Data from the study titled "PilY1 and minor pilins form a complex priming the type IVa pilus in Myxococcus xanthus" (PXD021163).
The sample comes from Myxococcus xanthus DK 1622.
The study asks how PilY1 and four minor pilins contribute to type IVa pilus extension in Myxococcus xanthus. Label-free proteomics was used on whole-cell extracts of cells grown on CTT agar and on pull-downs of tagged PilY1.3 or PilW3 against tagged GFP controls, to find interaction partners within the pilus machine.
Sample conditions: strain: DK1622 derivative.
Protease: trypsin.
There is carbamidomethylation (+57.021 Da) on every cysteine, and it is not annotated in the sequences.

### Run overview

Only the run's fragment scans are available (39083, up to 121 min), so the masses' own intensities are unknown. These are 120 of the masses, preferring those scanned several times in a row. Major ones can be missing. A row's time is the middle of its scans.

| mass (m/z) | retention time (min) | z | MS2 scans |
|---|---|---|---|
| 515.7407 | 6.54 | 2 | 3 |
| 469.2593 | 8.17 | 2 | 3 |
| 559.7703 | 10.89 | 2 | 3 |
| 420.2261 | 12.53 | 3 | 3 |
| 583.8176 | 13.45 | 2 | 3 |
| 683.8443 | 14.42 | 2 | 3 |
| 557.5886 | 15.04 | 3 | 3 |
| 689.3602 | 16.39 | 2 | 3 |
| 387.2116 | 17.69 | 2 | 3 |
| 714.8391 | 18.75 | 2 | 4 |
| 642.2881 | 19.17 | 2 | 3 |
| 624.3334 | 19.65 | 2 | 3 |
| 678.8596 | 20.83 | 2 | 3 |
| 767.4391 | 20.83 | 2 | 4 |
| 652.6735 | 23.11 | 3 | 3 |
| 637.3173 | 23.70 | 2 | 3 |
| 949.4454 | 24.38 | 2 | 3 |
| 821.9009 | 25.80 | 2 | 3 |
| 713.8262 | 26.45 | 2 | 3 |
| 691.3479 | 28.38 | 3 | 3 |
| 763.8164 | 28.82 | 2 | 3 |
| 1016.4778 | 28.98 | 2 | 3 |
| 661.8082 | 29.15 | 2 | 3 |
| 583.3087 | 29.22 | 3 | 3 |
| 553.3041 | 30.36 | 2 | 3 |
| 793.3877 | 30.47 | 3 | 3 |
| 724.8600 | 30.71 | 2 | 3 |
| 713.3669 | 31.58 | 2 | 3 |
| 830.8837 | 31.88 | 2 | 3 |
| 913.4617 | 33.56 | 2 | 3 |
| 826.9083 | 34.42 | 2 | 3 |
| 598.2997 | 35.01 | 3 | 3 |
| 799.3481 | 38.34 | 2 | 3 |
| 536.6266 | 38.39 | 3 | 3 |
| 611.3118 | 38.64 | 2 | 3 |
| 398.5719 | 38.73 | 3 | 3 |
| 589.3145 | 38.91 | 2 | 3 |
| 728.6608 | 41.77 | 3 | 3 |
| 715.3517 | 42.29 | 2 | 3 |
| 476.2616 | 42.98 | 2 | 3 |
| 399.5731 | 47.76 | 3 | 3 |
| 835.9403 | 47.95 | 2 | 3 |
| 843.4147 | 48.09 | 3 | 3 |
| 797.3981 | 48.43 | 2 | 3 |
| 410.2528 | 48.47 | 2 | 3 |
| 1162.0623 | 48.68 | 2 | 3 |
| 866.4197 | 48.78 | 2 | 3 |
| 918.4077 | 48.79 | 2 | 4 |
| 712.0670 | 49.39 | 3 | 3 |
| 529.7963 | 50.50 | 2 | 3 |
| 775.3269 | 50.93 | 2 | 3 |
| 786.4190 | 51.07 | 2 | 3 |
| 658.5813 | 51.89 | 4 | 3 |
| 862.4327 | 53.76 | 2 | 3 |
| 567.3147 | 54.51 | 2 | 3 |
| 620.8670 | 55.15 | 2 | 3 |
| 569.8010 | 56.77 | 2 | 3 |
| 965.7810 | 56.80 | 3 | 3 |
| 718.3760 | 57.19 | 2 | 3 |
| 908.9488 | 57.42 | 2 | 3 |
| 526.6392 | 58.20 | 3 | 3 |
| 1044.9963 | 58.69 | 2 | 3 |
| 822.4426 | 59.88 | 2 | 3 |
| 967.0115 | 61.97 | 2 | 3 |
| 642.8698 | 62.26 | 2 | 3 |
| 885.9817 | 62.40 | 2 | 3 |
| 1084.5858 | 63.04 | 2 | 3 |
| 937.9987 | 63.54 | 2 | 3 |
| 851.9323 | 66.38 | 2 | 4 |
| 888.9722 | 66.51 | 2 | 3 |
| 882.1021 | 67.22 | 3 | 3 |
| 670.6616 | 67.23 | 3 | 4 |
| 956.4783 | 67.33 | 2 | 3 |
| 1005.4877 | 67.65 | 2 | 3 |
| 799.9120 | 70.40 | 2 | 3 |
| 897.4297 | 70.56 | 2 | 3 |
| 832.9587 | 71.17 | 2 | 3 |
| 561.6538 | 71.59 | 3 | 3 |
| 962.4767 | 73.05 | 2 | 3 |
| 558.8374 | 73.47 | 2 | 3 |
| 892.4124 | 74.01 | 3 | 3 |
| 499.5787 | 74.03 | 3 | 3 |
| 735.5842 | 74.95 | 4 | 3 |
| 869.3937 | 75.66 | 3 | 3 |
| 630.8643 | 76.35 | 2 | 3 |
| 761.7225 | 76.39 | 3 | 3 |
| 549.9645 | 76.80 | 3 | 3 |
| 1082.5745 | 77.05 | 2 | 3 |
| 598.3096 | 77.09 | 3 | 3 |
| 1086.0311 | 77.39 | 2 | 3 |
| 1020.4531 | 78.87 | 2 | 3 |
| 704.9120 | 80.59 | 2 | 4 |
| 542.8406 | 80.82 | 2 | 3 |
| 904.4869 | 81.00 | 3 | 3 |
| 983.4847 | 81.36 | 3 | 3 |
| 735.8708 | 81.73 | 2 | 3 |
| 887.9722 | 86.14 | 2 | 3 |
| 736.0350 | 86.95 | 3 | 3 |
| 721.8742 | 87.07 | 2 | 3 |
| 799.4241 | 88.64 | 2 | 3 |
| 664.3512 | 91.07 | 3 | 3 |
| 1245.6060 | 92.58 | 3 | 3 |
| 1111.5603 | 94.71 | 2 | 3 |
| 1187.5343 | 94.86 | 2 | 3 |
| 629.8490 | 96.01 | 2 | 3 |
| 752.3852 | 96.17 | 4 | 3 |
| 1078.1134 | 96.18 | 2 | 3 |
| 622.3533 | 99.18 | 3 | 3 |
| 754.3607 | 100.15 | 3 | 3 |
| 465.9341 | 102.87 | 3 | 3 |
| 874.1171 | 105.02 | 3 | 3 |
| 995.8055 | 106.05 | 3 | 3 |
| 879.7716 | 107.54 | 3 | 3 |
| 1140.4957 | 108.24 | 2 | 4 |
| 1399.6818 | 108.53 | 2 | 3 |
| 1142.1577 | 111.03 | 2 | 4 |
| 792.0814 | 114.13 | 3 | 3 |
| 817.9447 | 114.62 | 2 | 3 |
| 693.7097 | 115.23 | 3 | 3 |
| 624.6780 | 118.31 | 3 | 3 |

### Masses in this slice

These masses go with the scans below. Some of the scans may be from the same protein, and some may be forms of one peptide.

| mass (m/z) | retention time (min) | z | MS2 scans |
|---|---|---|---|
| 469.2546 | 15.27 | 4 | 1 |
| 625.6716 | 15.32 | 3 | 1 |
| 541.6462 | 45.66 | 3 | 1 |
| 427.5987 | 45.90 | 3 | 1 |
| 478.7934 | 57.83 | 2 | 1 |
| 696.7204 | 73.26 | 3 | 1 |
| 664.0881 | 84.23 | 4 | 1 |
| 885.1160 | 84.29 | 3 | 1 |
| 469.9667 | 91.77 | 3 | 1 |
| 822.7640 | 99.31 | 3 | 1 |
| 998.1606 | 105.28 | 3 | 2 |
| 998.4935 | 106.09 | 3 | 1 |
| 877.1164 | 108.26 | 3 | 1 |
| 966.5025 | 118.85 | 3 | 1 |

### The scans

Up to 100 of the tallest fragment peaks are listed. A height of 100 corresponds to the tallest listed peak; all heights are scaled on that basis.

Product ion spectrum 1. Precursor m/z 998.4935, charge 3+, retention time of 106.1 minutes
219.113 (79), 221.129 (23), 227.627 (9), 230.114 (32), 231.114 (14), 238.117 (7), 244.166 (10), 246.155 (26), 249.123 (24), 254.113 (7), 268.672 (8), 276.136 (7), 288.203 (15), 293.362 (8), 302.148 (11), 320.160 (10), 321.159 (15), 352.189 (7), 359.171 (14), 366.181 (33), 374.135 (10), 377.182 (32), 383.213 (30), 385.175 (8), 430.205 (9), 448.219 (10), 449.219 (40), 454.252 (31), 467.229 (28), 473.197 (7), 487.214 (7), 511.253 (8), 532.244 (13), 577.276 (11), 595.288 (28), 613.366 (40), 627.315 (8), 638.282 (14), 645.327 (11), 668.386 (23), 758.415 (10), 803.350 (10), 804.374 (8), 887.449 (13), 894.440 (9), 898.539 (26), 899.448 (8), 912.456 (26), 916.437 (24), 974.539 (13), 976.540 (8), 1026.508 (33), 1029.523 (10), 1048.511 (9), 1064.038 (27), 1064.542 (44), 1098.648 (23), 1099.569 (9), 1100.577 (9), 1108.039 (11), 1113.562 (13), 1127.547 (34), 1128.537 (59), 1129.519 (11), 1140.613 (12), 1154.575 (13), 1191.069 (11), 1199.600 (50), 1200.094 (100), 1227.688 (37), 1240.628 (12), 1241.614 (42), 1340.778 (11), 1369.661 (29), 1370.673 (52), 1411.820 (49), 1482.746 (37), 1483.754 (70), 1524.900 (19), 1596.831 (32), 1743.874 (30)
Matches:
* FAFTQPSSPGTEFIIELTDEN[Deamidated]TIAHAR	95%
Assignments: 219.113 -> b_2; 221.129 -> internal FT-CO; 227.627 -> y_4++; 230.114 -> internal TQ; 231.114 -> internal FT-H2O; 246.155 -> y_2; 249.123 -> internal FT; 302.148 -> internal AFT-H2O; 320.160 -> internal AFT; 359.171 -> internal FTQ-H2O; 366.181 -> b_3; 377.182 -> internal FTQ; 383.213 -> y_3; 385.175 -> internal PGTE; 448.219 -> y_8-NH3++; 449.219 -> b_4-H2O; 454.252 -> y_4; 467.229 -> b_4; 532.244 -> internal PGTEF; 577.276 -> b_5-H2O; 595.288 -> b_5; 645.327 -> internal PGTEFI; 668.386 -> y_6; 894.440 -> y_8-H2O; 912.456 -> y_8; 1064.542 -> y_19++; 1108.039 -> y_20++; 1128.537 -> y_10; 1191.069 -> y_22-H2O++; 1200.094 -> y_22++; 1241.614 -> y_11; 1370.673 -> y_12; 1483.754 -> y_13; 1596.831 -> y_14; 1743.874 -> y_15

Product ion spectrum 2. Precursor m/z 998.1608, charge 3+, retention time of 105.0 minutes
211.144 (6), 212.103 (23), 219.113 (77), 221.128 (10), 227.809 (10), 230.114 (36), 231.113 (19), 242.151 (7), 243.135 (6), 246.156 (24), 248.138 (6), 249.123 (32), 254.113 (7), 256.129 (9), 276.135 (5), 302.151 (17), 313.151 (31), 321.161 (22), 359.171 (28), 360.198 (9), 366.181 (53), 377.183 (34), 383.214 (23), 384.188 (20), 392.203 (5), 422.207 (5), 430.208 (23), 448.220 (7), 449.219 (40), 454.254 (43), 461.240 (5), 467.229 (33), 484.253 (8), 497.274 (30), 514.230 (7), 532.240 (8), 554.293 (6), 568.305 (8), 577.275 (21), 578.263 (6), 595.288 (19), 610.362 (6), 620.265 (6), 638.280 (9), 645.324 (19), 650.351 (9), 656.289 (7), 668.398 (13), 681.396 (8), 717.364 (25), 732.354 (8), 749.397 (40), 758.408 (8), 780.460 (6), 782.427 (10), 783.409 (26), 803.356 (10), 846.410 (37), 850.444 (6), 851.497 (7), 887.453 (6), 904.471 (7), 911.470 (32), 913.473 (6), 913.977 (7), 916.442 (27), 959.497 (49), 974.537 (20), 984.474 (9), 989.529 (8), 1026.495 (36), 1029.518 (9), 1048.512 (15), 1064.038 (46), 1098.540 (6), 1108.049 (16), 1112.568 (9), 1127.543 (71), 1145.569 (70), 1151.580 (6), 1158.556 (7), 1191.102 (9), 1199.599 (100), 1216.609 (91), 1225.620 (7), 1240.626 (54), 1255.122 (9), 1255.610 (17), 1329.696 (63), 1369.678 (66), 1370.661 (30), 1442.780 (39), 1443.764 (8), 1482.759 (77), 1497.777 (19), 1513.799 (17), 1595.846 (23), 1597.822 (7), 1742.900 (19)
Against scan 1, the neutral mass is about 1.00 Da lighter. Recurring here: that scan's b_2, b_3, b_4, b_5, y_2, y_3 and y_4. Moved by the same mass: scan 1's y_8 to 911.470, y_10 to 1127.543, y_11 to 1240.626, y_12 to 1369.678, y_13 to 1482.759.
Matches:
* FAFTQPSSPGTEFIIELTDENTIAHAR	99%
Assignments: 212.103 -> internal TQ-H2O; 219.113 -> b_2; 221.128 -> internal FT-CO; 230.114 -> internal TQ; 231.113 -> internal FT-H2O; 243.135 -> internal IE; 246.156 -> y_2; 249.123 -> internal FT; 256.129 -> internal PGT; 313.151 -> internal QPS; 359.171 -> internal FTQ-H2O; 366.181 -> b_3; 377.183 -> internal FTQ; 383.214 -> y_3; 448.220 -> internal AFTQ; 449.219 -> b_4-H2O; 454.254 -> y_4; 467.229 -> b_4; 532.240 -> internal PGTEF; 577.275 -> b_5-H2O; 578.263 -> b_5-NH3; 595.288 -> b_5; 645.324 -> internal PGTEFI; 782.427 -> y_7; 911.470 -> y_8; 1026.495 -> y_9; 1064.038 -> y_19++; 1098.540 -> y_20-H2O++; 1127.543 -> y_10; 1199.599 -> y_22++; 1240.626 -> y_11; 1255.122 -> y_23-NH3++; 1369.678 -> y_12; 1482.759 -> y_13; 1595.846 -> y_14; 1742.900 -> y_15

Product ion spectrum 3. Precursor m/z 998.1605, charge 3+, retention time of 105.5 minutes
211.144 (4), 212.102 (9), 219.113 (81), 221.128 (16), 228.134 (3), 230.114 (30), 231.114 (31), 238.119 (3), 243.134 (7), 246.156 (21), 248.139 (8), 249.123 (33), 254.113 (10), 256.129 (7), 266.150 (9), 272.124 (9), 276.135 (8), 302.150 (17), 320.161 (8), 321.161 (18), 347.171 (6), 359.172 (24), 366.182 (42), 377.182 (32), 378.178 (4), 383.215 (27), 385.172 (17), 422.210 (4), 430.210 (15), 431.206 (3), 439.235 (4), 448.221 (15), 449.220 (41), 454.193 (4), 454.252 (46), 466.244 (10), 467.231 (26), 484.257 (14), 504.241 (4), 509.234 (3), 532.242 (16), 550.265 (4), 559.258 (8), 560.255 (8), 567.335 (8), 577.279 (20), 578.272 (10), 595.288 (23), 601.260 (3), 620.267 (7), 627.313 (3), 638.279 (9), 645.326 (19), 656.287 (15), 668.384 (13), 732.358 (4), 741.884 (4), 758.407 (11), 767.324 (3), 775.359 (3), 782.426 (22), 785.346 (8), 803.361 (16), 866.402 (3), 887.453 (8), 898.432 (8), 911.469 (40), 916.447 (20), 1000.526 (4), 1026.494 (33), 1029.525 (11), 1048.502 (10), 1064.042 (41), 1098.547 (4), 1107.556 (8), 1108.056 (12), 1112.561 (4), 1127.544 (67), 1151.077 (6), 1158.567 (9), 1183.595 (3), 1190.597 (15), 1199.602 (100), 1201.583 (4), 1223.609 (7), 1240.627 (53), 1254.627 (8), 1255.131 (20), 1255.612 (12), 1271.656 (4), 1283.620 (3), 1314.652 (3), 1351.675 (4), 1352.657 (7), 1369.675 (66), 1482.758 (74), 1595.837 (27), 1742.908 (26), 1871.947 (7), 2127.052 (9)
Same precursor as scan 2. Shared peaks include scan 2's y_10, y_11, y_12, y_13, y_14, y_15, y_19++ and y_22++.
Matches:
* FAFTQPSSPGTEFIIELTDENTIAHAR	99%
Assignments: 212.102 -> internal TQ-H2O; 219.113 -> b_2; 221.128 -> internal FT-CO; 230.114 -> internal TQ; 231.114 -> internal FT-H2O; 238.119 -> internal PGT-H2O; 243.134 -> internal IE; 246.156 -> y_2; 249.123 -> internal FT; 254.113 -> internal PSS-H2O; 256.129 -> internal PGT; 272.124 -> internal PSS; 302.150 -> internal AFT-H2O; 320.161 -> internal AFT; 359.172 -> internal FTQ-H2O; 366.182 -> b_3; 377.182 -> internal FTQ; 383.215 -> y_3; 385.172 -> internal PGTE; 439.235 -> a_4; 448.221 -> internal AFTQ; 449.220 -> b_4-H2O; 454.252 -> y_4; 467.231 -> b_4; 532.242 -> internal PGTEF; 567.335 -> y_5; 577.279 -> b_5-H2O; 595.288 -> b_5; 645.326 -> internal PGTEFI; 668.384 -> y_6; 741.884 -> y_13++; 782.426 -> y_7; 866.402 -> b_8; 911.469 -> y_8; 1026.494 -> y_9; 1064.042 -> y_19++; 1098.547 -> y_20-H2O++; 1107.556 -> y_20++; 1108.056 -> y_20++ iso1; 1127.544 -> y_10; 1151.077 -> y_21++; 1190.597 -> y_22-H2O++; 1199.602 -> y_22++; 1223.609 -> y_11-NH3; 1240.627 -> y_11; 1254.627 -> y_23-H2O++; 1255.131 -> y_23-H2O++ iso1; 1352.657 -> y_12-NH3; 1369.675 -> y_12; 1482.758 -> y_13; 1595.837 -> y_14; 1742.908 -> y_15; 1871.947 -> y_16

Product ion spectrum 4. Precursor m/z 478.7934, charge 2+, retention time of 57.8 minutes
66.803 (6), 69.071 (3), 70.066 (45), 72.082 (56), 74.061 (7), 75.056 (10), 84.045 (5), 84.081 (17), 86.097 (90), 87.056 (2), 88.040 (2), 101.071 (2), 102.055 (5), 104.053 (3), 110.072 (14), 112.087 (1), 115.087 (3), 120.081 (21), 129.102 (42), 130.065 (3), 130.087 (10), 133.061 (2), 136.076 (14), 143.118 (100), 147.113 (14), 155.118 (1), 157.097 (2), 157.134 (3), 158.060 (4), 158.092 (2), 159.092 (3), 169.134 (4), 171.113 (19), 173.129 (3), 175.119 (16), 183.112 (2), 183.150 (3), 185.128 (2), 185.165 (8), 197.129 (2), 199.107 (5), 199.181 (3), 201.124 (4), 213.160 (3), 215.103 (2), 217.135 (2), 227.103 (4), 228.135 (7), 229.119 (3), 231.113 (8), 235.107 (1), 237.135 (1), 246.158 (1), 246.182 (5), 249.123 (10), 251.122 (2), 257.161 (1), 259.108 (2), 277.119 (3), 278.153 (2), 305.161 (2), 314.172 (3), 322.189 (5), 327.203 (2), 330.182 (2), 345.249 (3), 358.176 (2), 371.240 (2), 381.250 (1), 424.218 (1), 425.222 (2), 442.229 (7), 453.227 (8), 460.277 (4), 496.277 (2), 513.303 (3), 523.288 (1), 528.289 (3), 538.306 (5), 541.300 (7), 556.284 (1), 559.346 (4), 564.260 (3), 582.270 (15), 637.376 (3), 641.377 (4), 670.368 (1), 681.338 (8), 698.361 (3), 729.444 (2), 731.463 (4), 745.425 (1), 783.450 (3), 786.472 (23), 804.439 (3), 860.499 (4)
Matches:
* GIGGLVDVVK	99%
Assignments: 72.082 -> imm V; 84.081 -> imm K-NH3; 86.097 -> imm L/I; 88.040 -> imm D; 129.102 -> y_1-H2O; 130.087 -> y_1-NH3; 143.118 -> a_2; 147.113 -> y_1; 171.113 -> b_2; 185.165 -> internal LV-CO; 213.160 -> internal LV; 215.103 -> internal VD; 228.135 -> b_3; 246.182 -> y_2; 314.172 -> internal VDV; 327.203 -> internal GGLV; 345.249 -> y_3; 460.277 -> y_4; 559.346 -> y_5; 729.444 -> y_7; 786.472 -> y_8

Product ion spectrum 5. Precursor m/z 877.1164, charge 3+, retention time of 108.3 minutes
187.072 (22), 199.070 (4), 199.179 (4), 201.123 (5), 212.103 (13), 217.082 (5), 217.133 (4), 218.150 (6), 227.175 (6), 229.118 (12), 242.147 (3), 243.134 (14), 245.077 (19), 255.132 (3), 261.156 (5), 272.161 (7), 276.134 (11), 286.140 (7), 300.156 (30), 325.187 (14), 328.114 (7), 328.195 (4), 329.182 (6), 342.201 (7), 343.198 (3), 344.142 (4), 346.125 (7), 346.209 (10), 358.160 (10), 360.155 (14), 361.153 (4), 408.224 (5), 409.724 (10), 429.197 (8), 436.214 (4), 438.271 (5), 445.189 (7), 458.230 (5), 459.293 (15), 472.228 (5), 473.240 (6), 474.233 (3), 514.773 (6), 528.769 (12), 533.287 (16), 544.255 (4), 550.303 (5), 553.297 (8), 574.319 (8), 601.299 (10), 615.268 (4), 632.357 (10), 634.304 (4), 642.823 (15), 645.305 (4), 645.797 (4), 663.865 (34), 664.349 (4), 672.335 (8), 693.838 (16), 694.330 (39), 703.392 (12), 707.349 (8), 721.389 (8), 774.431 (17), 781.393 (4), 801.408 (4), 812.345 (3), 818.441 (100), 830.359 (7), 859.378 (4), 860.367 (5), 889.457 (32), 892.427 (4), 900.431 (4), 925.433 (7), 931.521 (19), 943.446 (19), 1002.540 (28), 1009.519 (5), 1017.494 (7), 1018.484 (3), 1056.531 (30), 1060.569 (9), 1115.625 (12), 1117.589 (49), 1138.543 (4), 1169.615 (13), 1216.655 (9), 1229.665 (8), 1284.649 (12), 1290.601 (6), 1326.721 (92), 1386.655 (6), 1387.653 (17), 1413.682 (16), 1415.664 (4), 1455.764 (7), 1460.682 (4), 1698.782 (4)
Matches:
* FQMAHGGTLLLDEVGELPFDLQAK	99%
Assignments: 201.123 -> y_2-NH3; 218.150 -> y_2; 272.161 -> internal GTL; 276.134 -> b_2; 286.140 -> internal EVG; 329.182 -> y_3-NH3; 342.201 -> internal LLD; 346.209 -> y_3; 358.160 -> internal LDE; 360.155 -> internal PFD; 409.724 -> y_7++; 459.293 -> y_4; 472.228 -> b_9++; 473.240 -> internal LPFD; 528.769 -> b_10++; 574.319 -> y_5; 601.299 -> internal PFDLQ; 615.268 -> b_5; 642.823 -> b_12++; 664.349 -> y_12-H2O++; 672.335 -> internal PFDLQA; 707.349 -> b_13++; 721.389 -> y_6; 801.408 -> y_7-NH3; 812.345 -> b_8-H2O; 818.441 -> y_7; 830.359 -> b_8; 925.433 -> b_9-H2O; 931.521 -> y_8; 943.446 -> b_9; 1056.531 -> b_10; 1060.569 -> y_9; 1117.589 -> y_10; 1169.615 -> b_11; 1216.655 -> y_11; 1284.649 -> b_12; 1413.682 -> b_13
Apparently also in the isolation window: DALEPNLLDAAVGMVAR (2+, m/z 877.96): 187.072 -> b_2; 300.156 -> b_3; 429.197 -> b_4; 533.287 -> y_5; 632.357 -> y_6; 703.392 -> y_7; 774.431 -> y_8; 889.457 -> y_9; 1002.540 -> y_10; 1115.625 -> y_11; 1229.665 -> y_12; 1326.721 -> y_13; 1455.764 -> y_14

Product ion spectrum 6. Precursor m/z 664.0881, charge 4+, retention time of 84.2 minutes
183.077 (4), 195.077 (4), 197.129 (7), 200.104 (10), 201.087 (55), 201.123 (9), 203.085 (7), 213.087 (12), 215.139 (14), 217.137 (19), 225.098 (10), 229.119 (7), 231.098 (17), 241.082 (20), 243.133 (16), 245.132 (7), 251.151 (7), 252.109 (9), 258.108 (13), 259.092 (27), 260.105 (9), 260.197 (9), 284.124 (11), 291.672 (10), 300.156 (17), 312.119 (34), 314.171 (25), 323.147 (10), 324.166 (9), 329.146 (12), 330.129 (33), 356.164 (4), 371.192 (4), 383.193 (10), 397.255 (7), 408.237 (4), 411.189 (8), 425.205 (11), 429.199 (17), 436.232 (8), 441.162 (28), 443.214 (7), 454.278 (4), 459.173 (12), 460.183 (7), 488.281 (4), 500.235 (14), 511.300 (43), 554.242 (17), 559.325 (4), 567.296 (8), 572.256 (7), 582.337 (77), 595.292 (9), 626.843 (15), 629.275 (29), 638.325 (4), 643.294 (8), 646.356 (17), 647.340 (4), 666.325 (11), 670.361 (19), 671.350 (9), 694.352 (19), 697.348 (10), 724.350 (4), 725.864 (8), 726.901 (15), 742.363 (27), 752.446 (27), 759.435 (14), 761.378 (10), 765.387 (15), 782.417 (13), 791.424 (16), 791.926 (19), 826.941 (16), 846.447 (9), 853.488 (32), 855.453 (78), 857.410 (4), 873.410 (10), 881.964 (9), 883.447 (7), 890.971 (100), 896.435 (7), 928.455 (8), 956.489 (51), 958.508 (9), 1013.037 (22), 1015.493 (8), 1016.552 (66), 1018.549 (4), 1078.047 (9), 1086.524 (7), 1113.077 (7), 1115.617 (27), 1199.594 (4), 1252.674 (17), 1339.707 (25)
Matches:
* AVEEAELMAGAEISHVYTGIAGGHIK	98%
Assignments: 183.077 -> internal EA-H2O; 200.104 -> internal AGA; 201.087 -> internal EA; 201.123 -> internal IS; 203.085 -> internal MA; 215.139 -> internal EL-CO; 217.137 -> internal LM-CO; 225.098 -> internal SH; 229.119 -> internal VE; 231.098 -> internal EE-CO; 241.082 -> internal EE-H2O; 243.133 -> internal EL; 245.132 -> internal LM; 251.151 -> internal HI; 252.109 -> internal GGH; 258.108 -> internal GAE; 259.092 -> internal EE; 260.105 -> internal MAG; 260.197 -> y_2; 291.672 -> y_6++; 300.156 -> b_3; 312.119 -> internal EEA-H2O; 314.171 -> internal AEL; 323.147 -> internal AGGH; 324.166 -> internal SHV; 329.146 -> internal AGAE; 330.129 -> internal EEA; 371.192 -> internal GAEI; 397.255 -> y_3; 411.189 -> b_4-H2O; 429.199 -> b_4; 443.214 -> internal EAEL; 454.278 -> y_4; 459.173 -> internal EEAE; 500.235 -> b_5; 511.300 -> y_5; 582.337 -> y_6; 626.843 -> y_12++; 629.275 -> b_6; 670.361 -> y_13++; 724.350 -> b_7-H2O; 726.901 -> y_14++; 742.363 -> b_7; 752.446 -> y_8; 782.417 -> y_15-H2O++; 791.424 -> y_15++; 791.926 -> y_15++ iso1; 826.941 -> y_16++; 846.447 -> y_17-H2O++; 853.488 -> y_9; 855.453 -> y_17++; 873.410 -> b_8; 881.964 -> y_18-H2O++; 890.971 -> y_18++; 956.489 -> y_19++; 1013.037 -> y_20++; 1016.552 -> y_10; 1113.077 -> y_22++; 1115.617 -> y_11; 1252.674 -> y_12; 1339.707 -> y_13

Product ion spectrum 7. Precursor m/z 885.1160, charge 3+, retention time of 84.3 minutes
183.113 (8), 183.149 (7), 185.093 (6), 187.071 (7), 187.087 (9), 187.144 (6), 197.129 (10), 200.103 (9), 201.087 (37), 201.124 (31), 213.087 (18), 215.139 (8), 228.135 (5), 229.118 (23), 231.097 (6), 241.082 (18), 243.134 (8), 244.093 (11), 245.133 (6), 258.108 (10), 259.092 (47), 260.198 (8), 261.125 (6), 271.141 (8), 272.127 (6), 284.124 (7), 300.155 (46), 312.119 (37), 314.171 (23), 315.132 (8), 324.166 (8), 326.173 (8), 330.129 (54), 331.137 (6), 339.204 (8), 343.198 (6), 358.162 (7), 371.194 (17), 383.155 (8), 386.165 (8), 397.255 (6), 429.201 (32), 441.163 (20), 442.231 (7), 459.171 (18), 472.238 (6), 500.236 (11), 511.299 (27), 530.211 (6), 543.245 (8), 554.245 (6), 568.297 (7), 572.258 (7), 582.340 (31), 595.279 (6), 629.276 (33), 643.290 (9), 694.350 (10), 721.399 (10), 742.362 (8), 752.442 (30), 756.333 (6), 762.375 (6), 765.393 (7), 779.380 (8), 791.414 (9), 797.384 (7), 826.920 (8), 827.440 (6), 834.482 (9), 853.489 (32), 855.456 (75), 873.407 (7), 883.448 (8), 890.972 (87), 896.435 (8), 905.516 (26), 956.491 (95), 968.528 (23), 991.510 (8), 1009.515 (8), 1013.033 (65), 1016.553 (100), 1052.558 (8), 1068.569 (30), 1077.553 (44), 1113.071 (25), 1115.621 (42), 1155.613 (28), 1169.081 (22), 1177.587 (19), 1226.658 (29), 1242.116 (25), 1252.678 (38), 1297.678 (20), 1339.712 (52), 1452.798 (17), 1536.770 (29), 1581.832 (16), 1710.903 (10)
The same neutral mass as scan 6, in a different charge state and at about the same time. The peaks in common include scan 6's y_11, y_12, y_13, y_17++, y_18++, y_19++, y_20++ and y_22++.
Matches:
* AVEEAELMAGAEISHVYTGIAGGHIK	99%
Assignments: 183.113 -> internal IS-H2O; 200.103 -> internal AGA; 201.087 -> internal EA; 201.124 -> internal IS; 215.139 -> internal EL-CO; 229.118 -> internal VE; 231.097 -> internal EE-CO; 241.082 -> internal EE-H2O; 243.134 -> internal EL; 245.133 -> internal LM; 258.108 -> internal GAE; 259.092 -> internal EE; 260.198 -> y_2; 300.155 -> b_3; 312.119 -> internal EEA-H2O; 314.171 -> internal AEL; 324.166 -> internal SHV; 330.129 -> internal EEA; 343.198 -> internal TGIA; 358.162 -> internal VEE; 371.194 -> internal GAEI; 397.255 -> y_3; 429.201 -> b_4; 459.171 -> internal EEAE; 472.238 -> a_5; 500.236 -> b_5; 511.299 -> y_5; 582.340 -> y_6; 629.276 -> b_6; 742.362 -> b_7; 752.442 -> y_8; 853.489 -> y_9; 855.456 -> y_17++; 873.407 -> b_8; 890.972 -> y_18++; 956.491 -> y_19++; 1013.033 -> y_20++; 1016.553 -> y_10; 1077.553 -> y_21++; 1113.071 -> y_22++; 1115.621 -> y_11; 1169.081 -> y_23-NH3++; 1177.587 -> y_23++; 1242.116 -> y_24++; 1252.678 -> y_12; 1339.712 -> y_13; 1452.798 -> y_14; 1581.832 -> y_15

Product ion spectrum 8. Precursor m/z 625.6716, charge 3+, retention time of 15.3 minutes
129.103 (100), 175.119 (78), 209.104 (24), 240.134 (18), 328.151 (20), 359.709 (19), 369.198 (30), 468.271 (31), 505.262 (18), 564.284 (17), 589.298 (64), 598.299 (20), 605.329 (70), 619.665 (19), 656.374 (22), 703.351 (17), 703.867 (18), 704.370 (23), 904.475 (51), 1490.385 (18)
Matches:
* RILSGEEKNEIHVHGR isolated at M+1	85%
* RILSGEEKN[Deamidated]EIHVHGR	5%
The 1 Da shift has two readings: isotope or deamidation.
Assignments for the first candidate: 175.119 -> y_1; 359.709 -> y_6++; 369.198 -> y_3; 468.271 -> y_4; 605.329 -> y_5; 619.665 -> precursor-NH3+++; 656.374 -> b_6; 703.867 -> b_12++; 704.370 -> b_12++ iso1

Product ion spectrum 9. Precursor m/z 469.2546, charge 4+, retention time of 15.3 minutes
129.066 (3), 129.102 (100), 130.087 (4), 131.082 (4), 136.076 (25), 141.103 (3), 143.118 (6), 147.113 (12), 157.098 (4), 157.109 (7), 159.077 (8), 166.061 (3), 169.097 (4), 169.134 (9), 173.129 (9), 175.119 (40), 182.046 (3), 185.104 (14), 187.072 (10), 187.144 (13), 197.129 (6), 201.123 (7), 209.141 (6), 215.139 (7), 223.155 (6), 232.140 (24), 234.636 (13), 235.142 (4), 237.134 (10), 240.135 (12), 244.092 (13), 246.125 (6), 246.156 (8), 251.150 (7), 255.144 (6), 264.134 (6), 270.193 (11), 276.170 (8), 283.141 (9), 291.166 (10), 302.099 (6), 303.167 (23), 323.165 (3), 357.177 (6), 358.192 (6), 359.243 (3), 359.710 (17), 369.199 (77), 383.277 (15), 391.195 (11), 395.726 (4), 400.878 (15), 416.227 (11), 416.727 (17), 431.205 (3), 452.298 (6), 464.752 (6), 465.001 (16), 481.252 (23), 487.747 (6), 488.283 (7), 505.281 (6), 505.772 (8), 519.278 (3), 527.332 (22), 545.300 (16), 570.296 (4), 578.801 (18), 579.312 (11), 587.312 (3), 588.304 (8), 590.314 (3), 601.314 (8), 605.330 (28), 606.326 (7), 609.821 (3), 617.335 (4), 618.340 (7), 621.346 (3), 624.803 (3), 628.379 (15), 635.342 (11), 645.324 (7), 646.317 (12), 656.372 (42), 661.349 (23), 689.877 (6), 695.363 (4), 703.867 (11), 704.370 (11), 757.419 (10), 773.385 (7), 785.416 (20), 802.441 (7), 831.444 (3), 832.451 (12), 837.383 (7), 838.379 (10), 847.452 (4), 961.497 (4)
Matches:
* RILSGEEKNEIHVHGR	99%
Assignments: 157.109 -> y_1-H2O; 159.077 -> internal GE-CO; 173.129 -> internal LS-CO; 175.119 -> y_1; 185.104 -> y_3++; 187.072 -> internal GE; 201.123 -> internal LS; 209.141 -> internal HV-CO; 223.155 -> internal IH-CO; 232.140 -> y_2; 234.636 -> y_4++; 237.134 -> internal HV; 244.092 -> internal NE; 251.150 -> internal IH; 270.193 -> b_2; 303.167 -> y_5++; 357.177 -> internal NEI; 359.710 -> y_6++; 369.199 -> y_3; 383.277 -> b_3; 452.298 -> b_4-H2O; 464.752 -> precursor-H2O++++; 465.001 -> precursor-NH3++++; 481.252 -> y_8++; 505.772 -> b_9-NH3++; 527.332 -> b_5; 545.300 -> y_9++; 578.801 -> b_10++; 588.304 -> y_5-NH3; 605.330 -> y_5; 609.821 -> y_10++; 628.379 -> a_6; 635.342 -> b_11++; 656.372 -> b_6; 695.363 -> b_12-NH3++; 703.867 -> b_12++; 704.370 -> b_12++ iso1; 757.419 -> a_7; 785.416 -> b_7; 847.452 -> y_7; 961.497 -> y_8

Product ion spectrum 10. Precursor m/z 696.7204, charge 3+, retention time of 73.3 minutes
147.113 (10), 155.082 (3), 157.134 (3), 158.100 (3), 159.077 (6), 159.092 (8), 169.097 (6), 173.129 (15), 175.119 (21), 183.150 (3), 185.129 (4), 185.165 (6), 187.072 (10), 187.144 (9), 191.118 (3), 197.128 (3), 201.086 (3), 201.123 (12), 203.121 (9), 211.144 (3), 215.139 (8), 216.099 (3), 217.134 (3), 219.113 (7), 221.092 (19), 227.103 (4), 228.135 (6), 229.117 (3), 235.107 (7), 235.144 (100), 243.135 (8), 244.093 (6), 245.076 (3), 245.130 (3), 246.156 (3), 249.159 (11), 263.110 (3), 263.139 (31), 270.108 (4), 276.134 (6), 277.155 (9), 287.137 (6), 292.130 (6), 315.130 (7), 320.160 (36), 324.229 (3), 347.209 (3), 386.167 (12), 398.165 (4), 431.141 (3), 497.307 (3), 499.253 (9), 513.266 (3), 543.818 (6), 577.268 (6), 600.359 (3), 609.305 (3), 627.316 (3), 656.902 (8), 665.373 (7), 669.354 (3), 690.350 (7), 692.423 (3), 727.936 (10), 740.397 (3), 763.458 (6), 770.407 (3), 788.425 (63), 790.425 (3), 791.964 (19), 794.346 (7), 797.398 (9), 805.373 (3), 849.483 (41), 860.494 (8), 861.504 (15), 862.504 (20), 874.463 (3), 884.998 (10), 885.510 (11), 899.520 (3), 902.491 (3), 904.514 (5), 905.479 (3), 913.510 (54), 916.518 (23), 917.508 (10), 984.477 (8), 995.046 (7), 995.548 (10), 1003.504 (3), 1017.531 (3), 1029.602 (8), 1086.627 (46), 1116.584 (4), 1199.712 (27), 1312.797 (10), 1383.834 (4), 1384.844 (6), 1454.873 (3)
Matches:
* VYGAN[Deamidated]GAAALLGLKPSTLQSR	99%
Assignments: 157.134 -> internal AL-CO; 159.077 -> internal AN[Deamidated]-CO; 175.119 -> y_1; 185.129 -> internal AL; 187.072 -> internal AN[Deamidated]; 187.144 -> internal TL-CO; 197.128 -> internal TL-H2O; 215.139 -> internal TL; 216.099 -> internal QS; 221.092 -> internal YG; 235.144 -> a_2; 244.093 -> internal GAN[Deamidated]; 245.130 -> b_2-H2O; 263.139 -> b_2; 292.130 -> internal YGA; 315.130 -> internal AN[Deamidated]GA; 320.160 -> b_3; 543.818 -> y_10++; 600.359 -> y_11++; 656.902 -> y_12++; 692.423 -> y_13++; 727.936 -> y_14++; 763.458 -> y_15++; 788.425 -> y_7; 791.964 -> y_16++; 849.483 -> y_17++; 884.998 -> y_18++; 904.514 -> y_19-H2O++; 913.510 -> y_19++; 916.518 -> y_8; 995.046 -> y_20++; 995.548 -> y_20++ iso1; 1029.602 -> y_9; 1086.627 -> y_10; 1199.712 -> y_11; 1312.797 -> y_12; 1383.834 -> y_13; 1454.873 -> y_14

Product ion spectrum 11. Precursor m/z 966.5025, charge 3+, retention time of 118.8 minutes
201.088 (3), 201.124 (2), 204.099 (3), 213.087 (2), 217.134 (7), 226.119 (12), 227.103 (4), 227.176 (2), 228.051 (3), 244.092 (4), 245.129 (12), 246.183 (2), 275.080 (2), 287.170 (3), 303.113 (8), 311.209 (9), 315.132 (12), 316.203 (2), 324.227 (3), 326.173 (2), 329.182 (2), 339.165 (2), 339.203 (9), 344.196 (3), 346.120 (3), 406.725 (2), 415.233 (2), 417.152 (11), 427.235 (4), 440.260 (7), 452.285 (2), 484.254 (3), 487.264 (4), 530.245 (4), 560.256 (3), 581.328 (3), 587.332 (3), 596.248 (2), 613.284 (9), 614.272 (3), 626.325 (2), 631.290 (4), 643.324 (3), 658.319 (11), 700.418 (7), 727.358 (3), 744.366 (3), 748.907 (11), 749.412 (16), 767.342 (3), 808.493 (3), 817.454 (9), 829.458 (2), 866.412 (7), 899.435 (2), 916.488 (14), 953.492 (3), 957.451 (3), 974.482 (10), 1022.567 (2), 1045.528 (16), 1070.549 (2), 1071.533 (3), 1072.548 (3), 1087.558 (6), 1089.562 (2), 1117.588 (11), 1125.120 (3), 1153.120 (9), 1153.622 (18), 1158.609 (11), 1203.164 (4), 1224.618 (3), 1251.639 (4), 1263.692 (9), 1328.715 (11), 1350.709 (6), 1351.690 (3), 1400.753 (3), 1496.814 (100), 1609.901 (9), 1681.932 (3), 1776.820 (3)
Matches:
* ADQPFVTLNCAAIPAGLLESELFGHVK	99%
Assignments: 201.124 -> internal VT; 217.134 -> internal PF-CO; 226.119 -> internal QP; 227.176 -> internal LL; 244.092 -> internal DQ; 245.129 -> internal PF; 246.183 -> y_2; 275.080 -> internal NC; 303.113 -> internal CAA; 315.132 -> b_3; 329.182 -> internal TLN; 339.203 -> internal IPAG; 344.196 -> internal PFV; 346.120 -> internal NCA; 406.725 -> y_7-NH3++; 415.233 -> y_7++; 417.152 -> internal NCAA; 440.260 -> y_4; 452.285 -> internal PAGLL; 581.328 -> internal PAGLLE; 587.332 -> y_5; 658.319 -> b_6; 700.418 -> y_6; 748.907 -> y_14++; 749.412 -> y_14++ iso1; 829.458 -> y_7; 916.488 -> y_8; 1045.528 -> y_9; 1158.609 -> y_10; 1328.715 -> y_12; 1496.814 -> y_14; 1609.901 -> y_15

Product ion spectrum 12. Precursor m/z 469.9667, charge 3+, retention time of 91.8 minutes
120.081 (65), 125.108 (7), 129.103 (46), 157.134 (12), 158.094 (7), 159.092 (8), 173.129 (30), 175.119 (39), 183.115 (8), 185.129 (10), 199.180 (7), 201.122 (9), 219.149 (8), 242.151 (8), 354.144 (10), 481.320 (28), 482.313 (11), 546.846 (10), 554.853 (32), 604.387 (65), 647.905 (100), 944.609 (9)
Matches:
* LSVFPLRLPPLR	99%
Assignments: 120.081 -> imm F; 158.094 -> y_1-NH3; 173.129 -> a_2; 175.119 -> y_1; 183.115 -> b_2-H2O; 201.122 -> b_2; 481.320 -> y_8++; 482.313 -> y_4; 554.853 -> y_9++; 604.387 -> y_10++; 647.905 -> y_11++; 944.609 -> y_8-NH3

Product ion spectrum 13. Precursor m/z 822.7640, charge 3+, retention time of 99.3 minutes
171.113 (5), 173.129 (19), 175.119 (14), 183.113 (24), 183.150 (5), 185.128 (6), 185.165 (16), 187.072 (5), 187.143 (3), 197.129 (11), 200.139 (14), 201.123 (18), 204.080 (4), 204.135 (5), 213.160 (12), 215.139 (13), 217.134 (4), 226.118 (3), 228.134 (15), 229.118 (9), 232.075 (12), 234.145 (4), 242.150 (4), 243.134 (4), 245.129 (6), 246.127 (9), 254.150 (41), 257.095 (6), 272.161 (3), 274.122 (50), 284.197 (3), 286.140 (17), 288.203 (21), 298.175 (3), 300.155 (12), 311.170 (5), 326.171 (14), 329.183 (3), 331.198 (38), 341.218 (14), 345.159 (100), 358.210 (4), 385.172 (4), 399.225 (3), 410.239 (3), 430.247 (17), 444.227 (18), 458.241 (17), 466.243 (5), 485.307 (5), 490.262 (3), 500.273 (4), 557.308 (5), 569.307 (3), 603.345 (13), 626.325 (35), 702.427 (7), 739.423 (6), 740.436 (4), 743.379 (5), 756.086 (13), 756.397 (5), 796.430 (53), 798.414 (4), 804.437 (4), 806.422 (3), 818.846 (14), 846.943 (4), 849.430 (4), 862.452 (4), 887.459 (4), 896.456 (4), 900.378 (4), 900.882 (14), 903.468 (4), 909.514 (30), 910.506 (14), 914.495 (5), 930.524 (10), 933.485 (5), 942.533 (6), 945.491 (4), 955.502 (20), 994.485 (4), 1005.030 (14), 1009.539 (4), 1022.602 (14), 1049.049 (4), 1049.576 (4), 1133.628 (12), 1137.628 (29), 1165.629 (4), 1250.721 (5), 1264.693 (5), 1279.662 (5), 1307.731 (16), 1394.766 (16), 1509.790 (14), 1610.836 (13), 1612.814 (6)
Matches:
* ICAIVGELTDSGIDIIGIGTHPSK	90%
Assignments: 171.113 -> internal GI; 185.128 -> internal AI; 185.165 -> internal IV-CO; 187.072 -> internal GE; 187.143 -> internal LT-CO; 197.129 -> internal LT-H2O; 201.123 -> internal ID-CO; 204.080 -> internal CA-CO; 213.160 -> internal IV; 215.139 -> internal LT; 226.118 -> y_4-NH3++; 228.134 -> internal GIG; 229.118 -> internal ID; 232.075 -> internal CA; 234.145 -> y_2; 243.134 -> internal EL; 246.127 -> a_2; 254.150 -> internal IGT-H2O; 272.161 -> internal IGT; 274.122 -> b_2; 284.197 -> internal AIV; 286.140 -> internal VGE; 300.155 -> internal GEL; 329.183 -> internal GIGT; 331.198 -> y_3; 341.218 -> internal AIVG; 345.159 -> b_3; 399.225 -> internal IVGE; 430.247 -> a_4; 444.227 -> internal CAIV; 458.241 -> b_4; 557.308 -> b_5; 569.307 -> y_5; 626.325 -> y_6; 743.379 -> b_7; 796.430 -> y_8; 909.514 -> y_9; 955.502 -> y_19++; 1005.030 -> y_20++; 1022.602 -> y_10; 1137.628 -> y_11; 1250.721 -> y_12; 1307.731 -> y_13; 1394.766 -> y_14; 1509.790 -> y_15; 1610.836 -> y_16

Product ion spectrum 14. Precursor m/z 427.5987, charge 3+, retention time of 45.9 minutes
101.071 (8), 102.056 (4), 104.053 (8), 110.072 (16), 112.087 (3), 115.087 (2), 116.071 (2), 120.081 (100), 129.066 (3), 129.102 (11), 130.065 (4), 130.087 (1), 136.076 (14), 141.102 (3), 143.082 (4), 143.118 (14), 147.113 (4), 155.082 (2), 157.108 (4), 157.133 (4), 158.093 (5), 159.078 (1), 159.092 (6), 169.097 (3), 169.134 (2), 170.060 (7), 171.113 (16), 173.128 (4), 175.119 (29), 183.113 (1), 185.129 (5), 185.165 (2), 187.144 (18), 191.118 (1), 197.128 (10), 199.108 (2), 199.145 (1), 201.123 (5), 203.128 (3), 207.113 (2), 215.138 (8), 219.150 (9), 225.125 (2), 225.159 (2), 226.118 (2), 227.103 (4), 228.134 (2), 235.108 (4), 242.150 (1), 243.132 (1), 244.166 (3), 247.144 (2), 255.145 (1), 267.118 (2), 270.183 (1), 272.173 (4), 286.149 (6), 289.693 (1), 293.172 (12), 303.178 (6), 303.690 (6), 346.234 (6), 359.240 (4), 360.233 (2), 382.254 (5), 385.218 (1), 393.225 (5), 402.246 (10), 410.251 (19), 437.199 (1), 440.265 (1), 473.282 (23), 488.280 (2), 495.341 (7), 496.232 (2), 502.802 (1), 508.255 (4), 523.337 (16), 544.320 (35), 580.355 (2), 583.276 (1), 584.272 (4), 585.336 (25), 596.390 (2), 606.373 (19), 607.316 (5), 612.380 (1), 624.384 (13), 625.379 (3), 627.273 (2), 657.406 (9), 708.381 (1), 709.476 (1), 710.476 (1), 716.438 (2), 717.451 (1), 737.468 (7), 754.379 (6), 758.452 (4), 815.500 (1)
Matches:
* RGPVLTLAAVQR	99%
Assignments: 101.071 -> imm Q; 112.087 -> imm R-NH3; 157.108 -> y_1-H2O; 158.093 -> y_1-NH3; 175.119 -> y_1; 242.150 -> internal AAV; 286.149 -> y_2-NH3; 293.172 -> b_3-H2O; 303.178 -> y_2; 303.690 -> b_6-H2O++; 360.233 -> b_7-H2O++; 382.254 -> a_4; 385.218 -> y_3-NH3; 393.225 -> b_4-NH3; 402.246 -> y_3; 410.251 -> b_4; 473.282 -> y_4; 495.341 -> a_5; 523.337 -> b_5; 544.320 -> y_5; 596.390 -> a_6; 606.373 -> b_6-H2O; 624.384 -> b_6; 657.406 -> y_6; 709.476 -> a_7; 737.468 -> b_7; 758.452 -> y_7

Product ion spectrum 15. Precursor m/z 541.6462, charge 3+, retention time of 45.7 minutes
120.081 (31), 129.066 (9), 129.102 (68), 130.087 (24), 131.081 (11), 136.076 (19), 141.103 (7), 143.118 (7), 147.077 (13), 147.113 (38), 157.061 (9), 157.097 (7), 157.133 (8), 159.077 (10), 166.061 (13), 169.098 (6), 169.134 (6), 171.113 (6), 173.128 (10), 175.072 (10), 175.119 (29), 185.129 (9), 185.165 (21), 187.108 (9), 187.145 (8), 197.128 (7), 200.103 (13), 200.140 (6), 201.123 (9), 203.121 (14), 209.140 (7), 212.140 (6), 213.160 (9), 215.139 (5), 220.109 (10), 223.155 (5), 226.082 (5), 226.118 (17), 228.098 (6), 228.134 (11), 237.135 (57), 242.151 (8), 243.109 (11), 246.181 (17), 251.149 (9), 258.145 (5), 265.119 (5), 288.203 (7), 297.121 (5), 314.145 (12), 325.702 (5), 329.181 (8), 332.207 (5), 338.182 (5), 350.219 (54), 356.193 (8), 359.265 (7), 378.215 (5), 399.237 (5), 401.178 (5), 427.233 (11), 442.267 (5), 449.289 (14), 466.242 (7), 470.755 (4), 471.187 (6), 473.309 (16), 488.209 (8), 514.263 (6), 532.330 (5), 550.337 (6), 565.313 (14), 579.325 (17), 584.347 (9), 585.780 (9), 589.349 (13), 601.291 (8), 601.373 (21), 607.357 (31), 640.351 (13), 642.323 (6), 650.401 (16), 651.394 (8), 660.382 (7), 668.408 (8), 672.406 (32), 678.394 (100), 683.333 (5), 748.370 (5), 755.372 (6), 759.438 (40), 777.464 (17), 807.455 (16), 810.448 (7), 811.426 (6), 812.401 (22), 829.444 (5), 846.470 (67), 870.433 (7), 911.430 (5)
Matches:
* VHIVTGAVSSAQNIVK	99%
Assignments: 129.066 -> internal GA; 129.102 -> y_1-H2O; 130.087 -> y_1-NH3; 131.081 -> internal TG-CO; 143.118 -> internal AV-CO; 147.077 -> internal SS-CO; 147.113 -> y_1; 157.061 -> internal SS-H2O; 159.077 -> internal TG; 169.098 -> internal VS-H2O; 171.113 -> internal AV; 173.128 -> internal VT-CO; 175.072 -> internal SS; 185.165 -> internal IV-CO; 187.108 -> internal VS; 200.103 -> internal AQ; 200.140 -> internal NI-CO; 201.123 -> internal VT; 209.140 -> a_2; 213.160 -> internal IV; 223.155 -> internal HI-CO; 228.134 -> internal NI; 237.135 -> b_2; 243.109 -> internal QN; 246.181 -> y_2; 251.149 -> internal HI; 258.145 -> internal VTG; 314.145 -> internal AQN; 329.181 -> internal VTGA; 332.207 -> b_3-H2O; 350.219 -> b_3; 356.193 -> internal QNI; 359.265 -> y_3; 401.178 -> internal SAQN; 427.233 -> internal AQNI; 449.289 -> b_4; 473.309 -> y_4; 532.330 -> b_5-H2O; 550.337 -> b_5; 584.347 -> y_5-NH3; 589.349 -> b_6-H2O; 601.373 -> y_5; 607.357 -> b_6; 650.401 -> a_7; 660.382 -> b_7-H2O; 672.406 -> y_6; 678.394 -> b_7; 759.438 -> y_7; 777.464 -> b_8; 829.444 -> y_8-NH3; 846.470 -> y_8

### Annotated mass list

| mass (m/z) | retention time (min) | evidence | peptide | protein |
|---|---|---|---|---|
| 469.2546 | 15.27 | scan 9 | RILSGEEKNEIHVHGR | BP74 N-terminal domain-containing protein (Q1DAD5) |
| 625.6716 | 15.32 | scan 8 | RILSGEEKNEIHVHGR isolated at M+1 | BP74 N-terminal domain-containing protein (Q1DAD5) |
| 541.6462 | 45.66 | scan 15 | VHIVTGAVSSAQNIVK | ftsA |
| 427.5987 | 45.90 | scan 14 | RGPVLTLAAVQR | Sigma-54 dependent transcriptional regulator, Fis family (Q1DC06) |
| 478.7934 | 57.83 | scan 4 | GIGGLVDVVK | ftsA |
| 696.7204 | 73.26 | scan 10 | VYGAN[Deamidated]GAAALLGLKPSTLQSR | Sigma-54 dependent transcriptional regulator, Fis family (Q1DC06) |
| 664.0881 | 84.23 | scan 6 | AVEEAELMAGAEISHVYTGIAGGHIK | ftsA |
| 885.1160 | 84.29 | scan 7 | AVEEAELMAGAEISHVYTGIAGGHIK | ftsA |
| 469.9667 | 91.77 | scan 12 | LSVFPLRLPPLR | Sigma-54 dependent transcriptional regulator, Fis family (Q1DC06) |
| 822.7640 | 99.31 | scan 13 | ICAIVGELTDSGIDIIGIGTHPSK | ftsA |
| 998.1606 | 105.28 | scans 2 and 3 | FAFTQPSSPGTEFIIELTDENTIAHAR | BP74 N-terminal domain-containing protein (Q1DAD5) |
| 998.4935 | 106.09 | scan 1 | FAFTQPSSPGTEFIIELTDEN[Deamidated]TIAHAR | BP74 N-terminal domain-containing protein (Q1DAD5) |
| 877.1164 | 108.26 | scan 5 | FQMAHGGTLLLDEVGELPFDLQAK | Sigma-54 dependent transcriptional regulator, Fis family (Q1DC06) |
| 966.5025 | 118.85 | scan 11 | ADQPFVTLNCAAIPAGLLESELFGHVK | Sigma-54 dependent transcriptional regulator, Fis family (Q1DC06) |

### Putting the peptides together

- Scans 1, 2, 3, 8 and 9: 2 peptides of BP74 N-terminal domain-containing protein (MXAN_2165, Q1DAD5). These scans cover residues 7-49 of its 116 residues.
- Scans 4, 6, 7, 13 and 15: 4 peptides of Cell division protein FtsA (ftsA, Q1D0T5). These scans cover residues 20-43, 63-88, 157-172 and 355-364 of its 410 residues.
- Scans 5, 10, 11, 12 and 14: 5 peptides of Sigma-54 dependent transcriptional regulator, Fis family (MXAN_1565, Q1DC06). These scans cover residues 250-276, 290-313, 363-374, 469-480 and 494-514 of its 531 residues.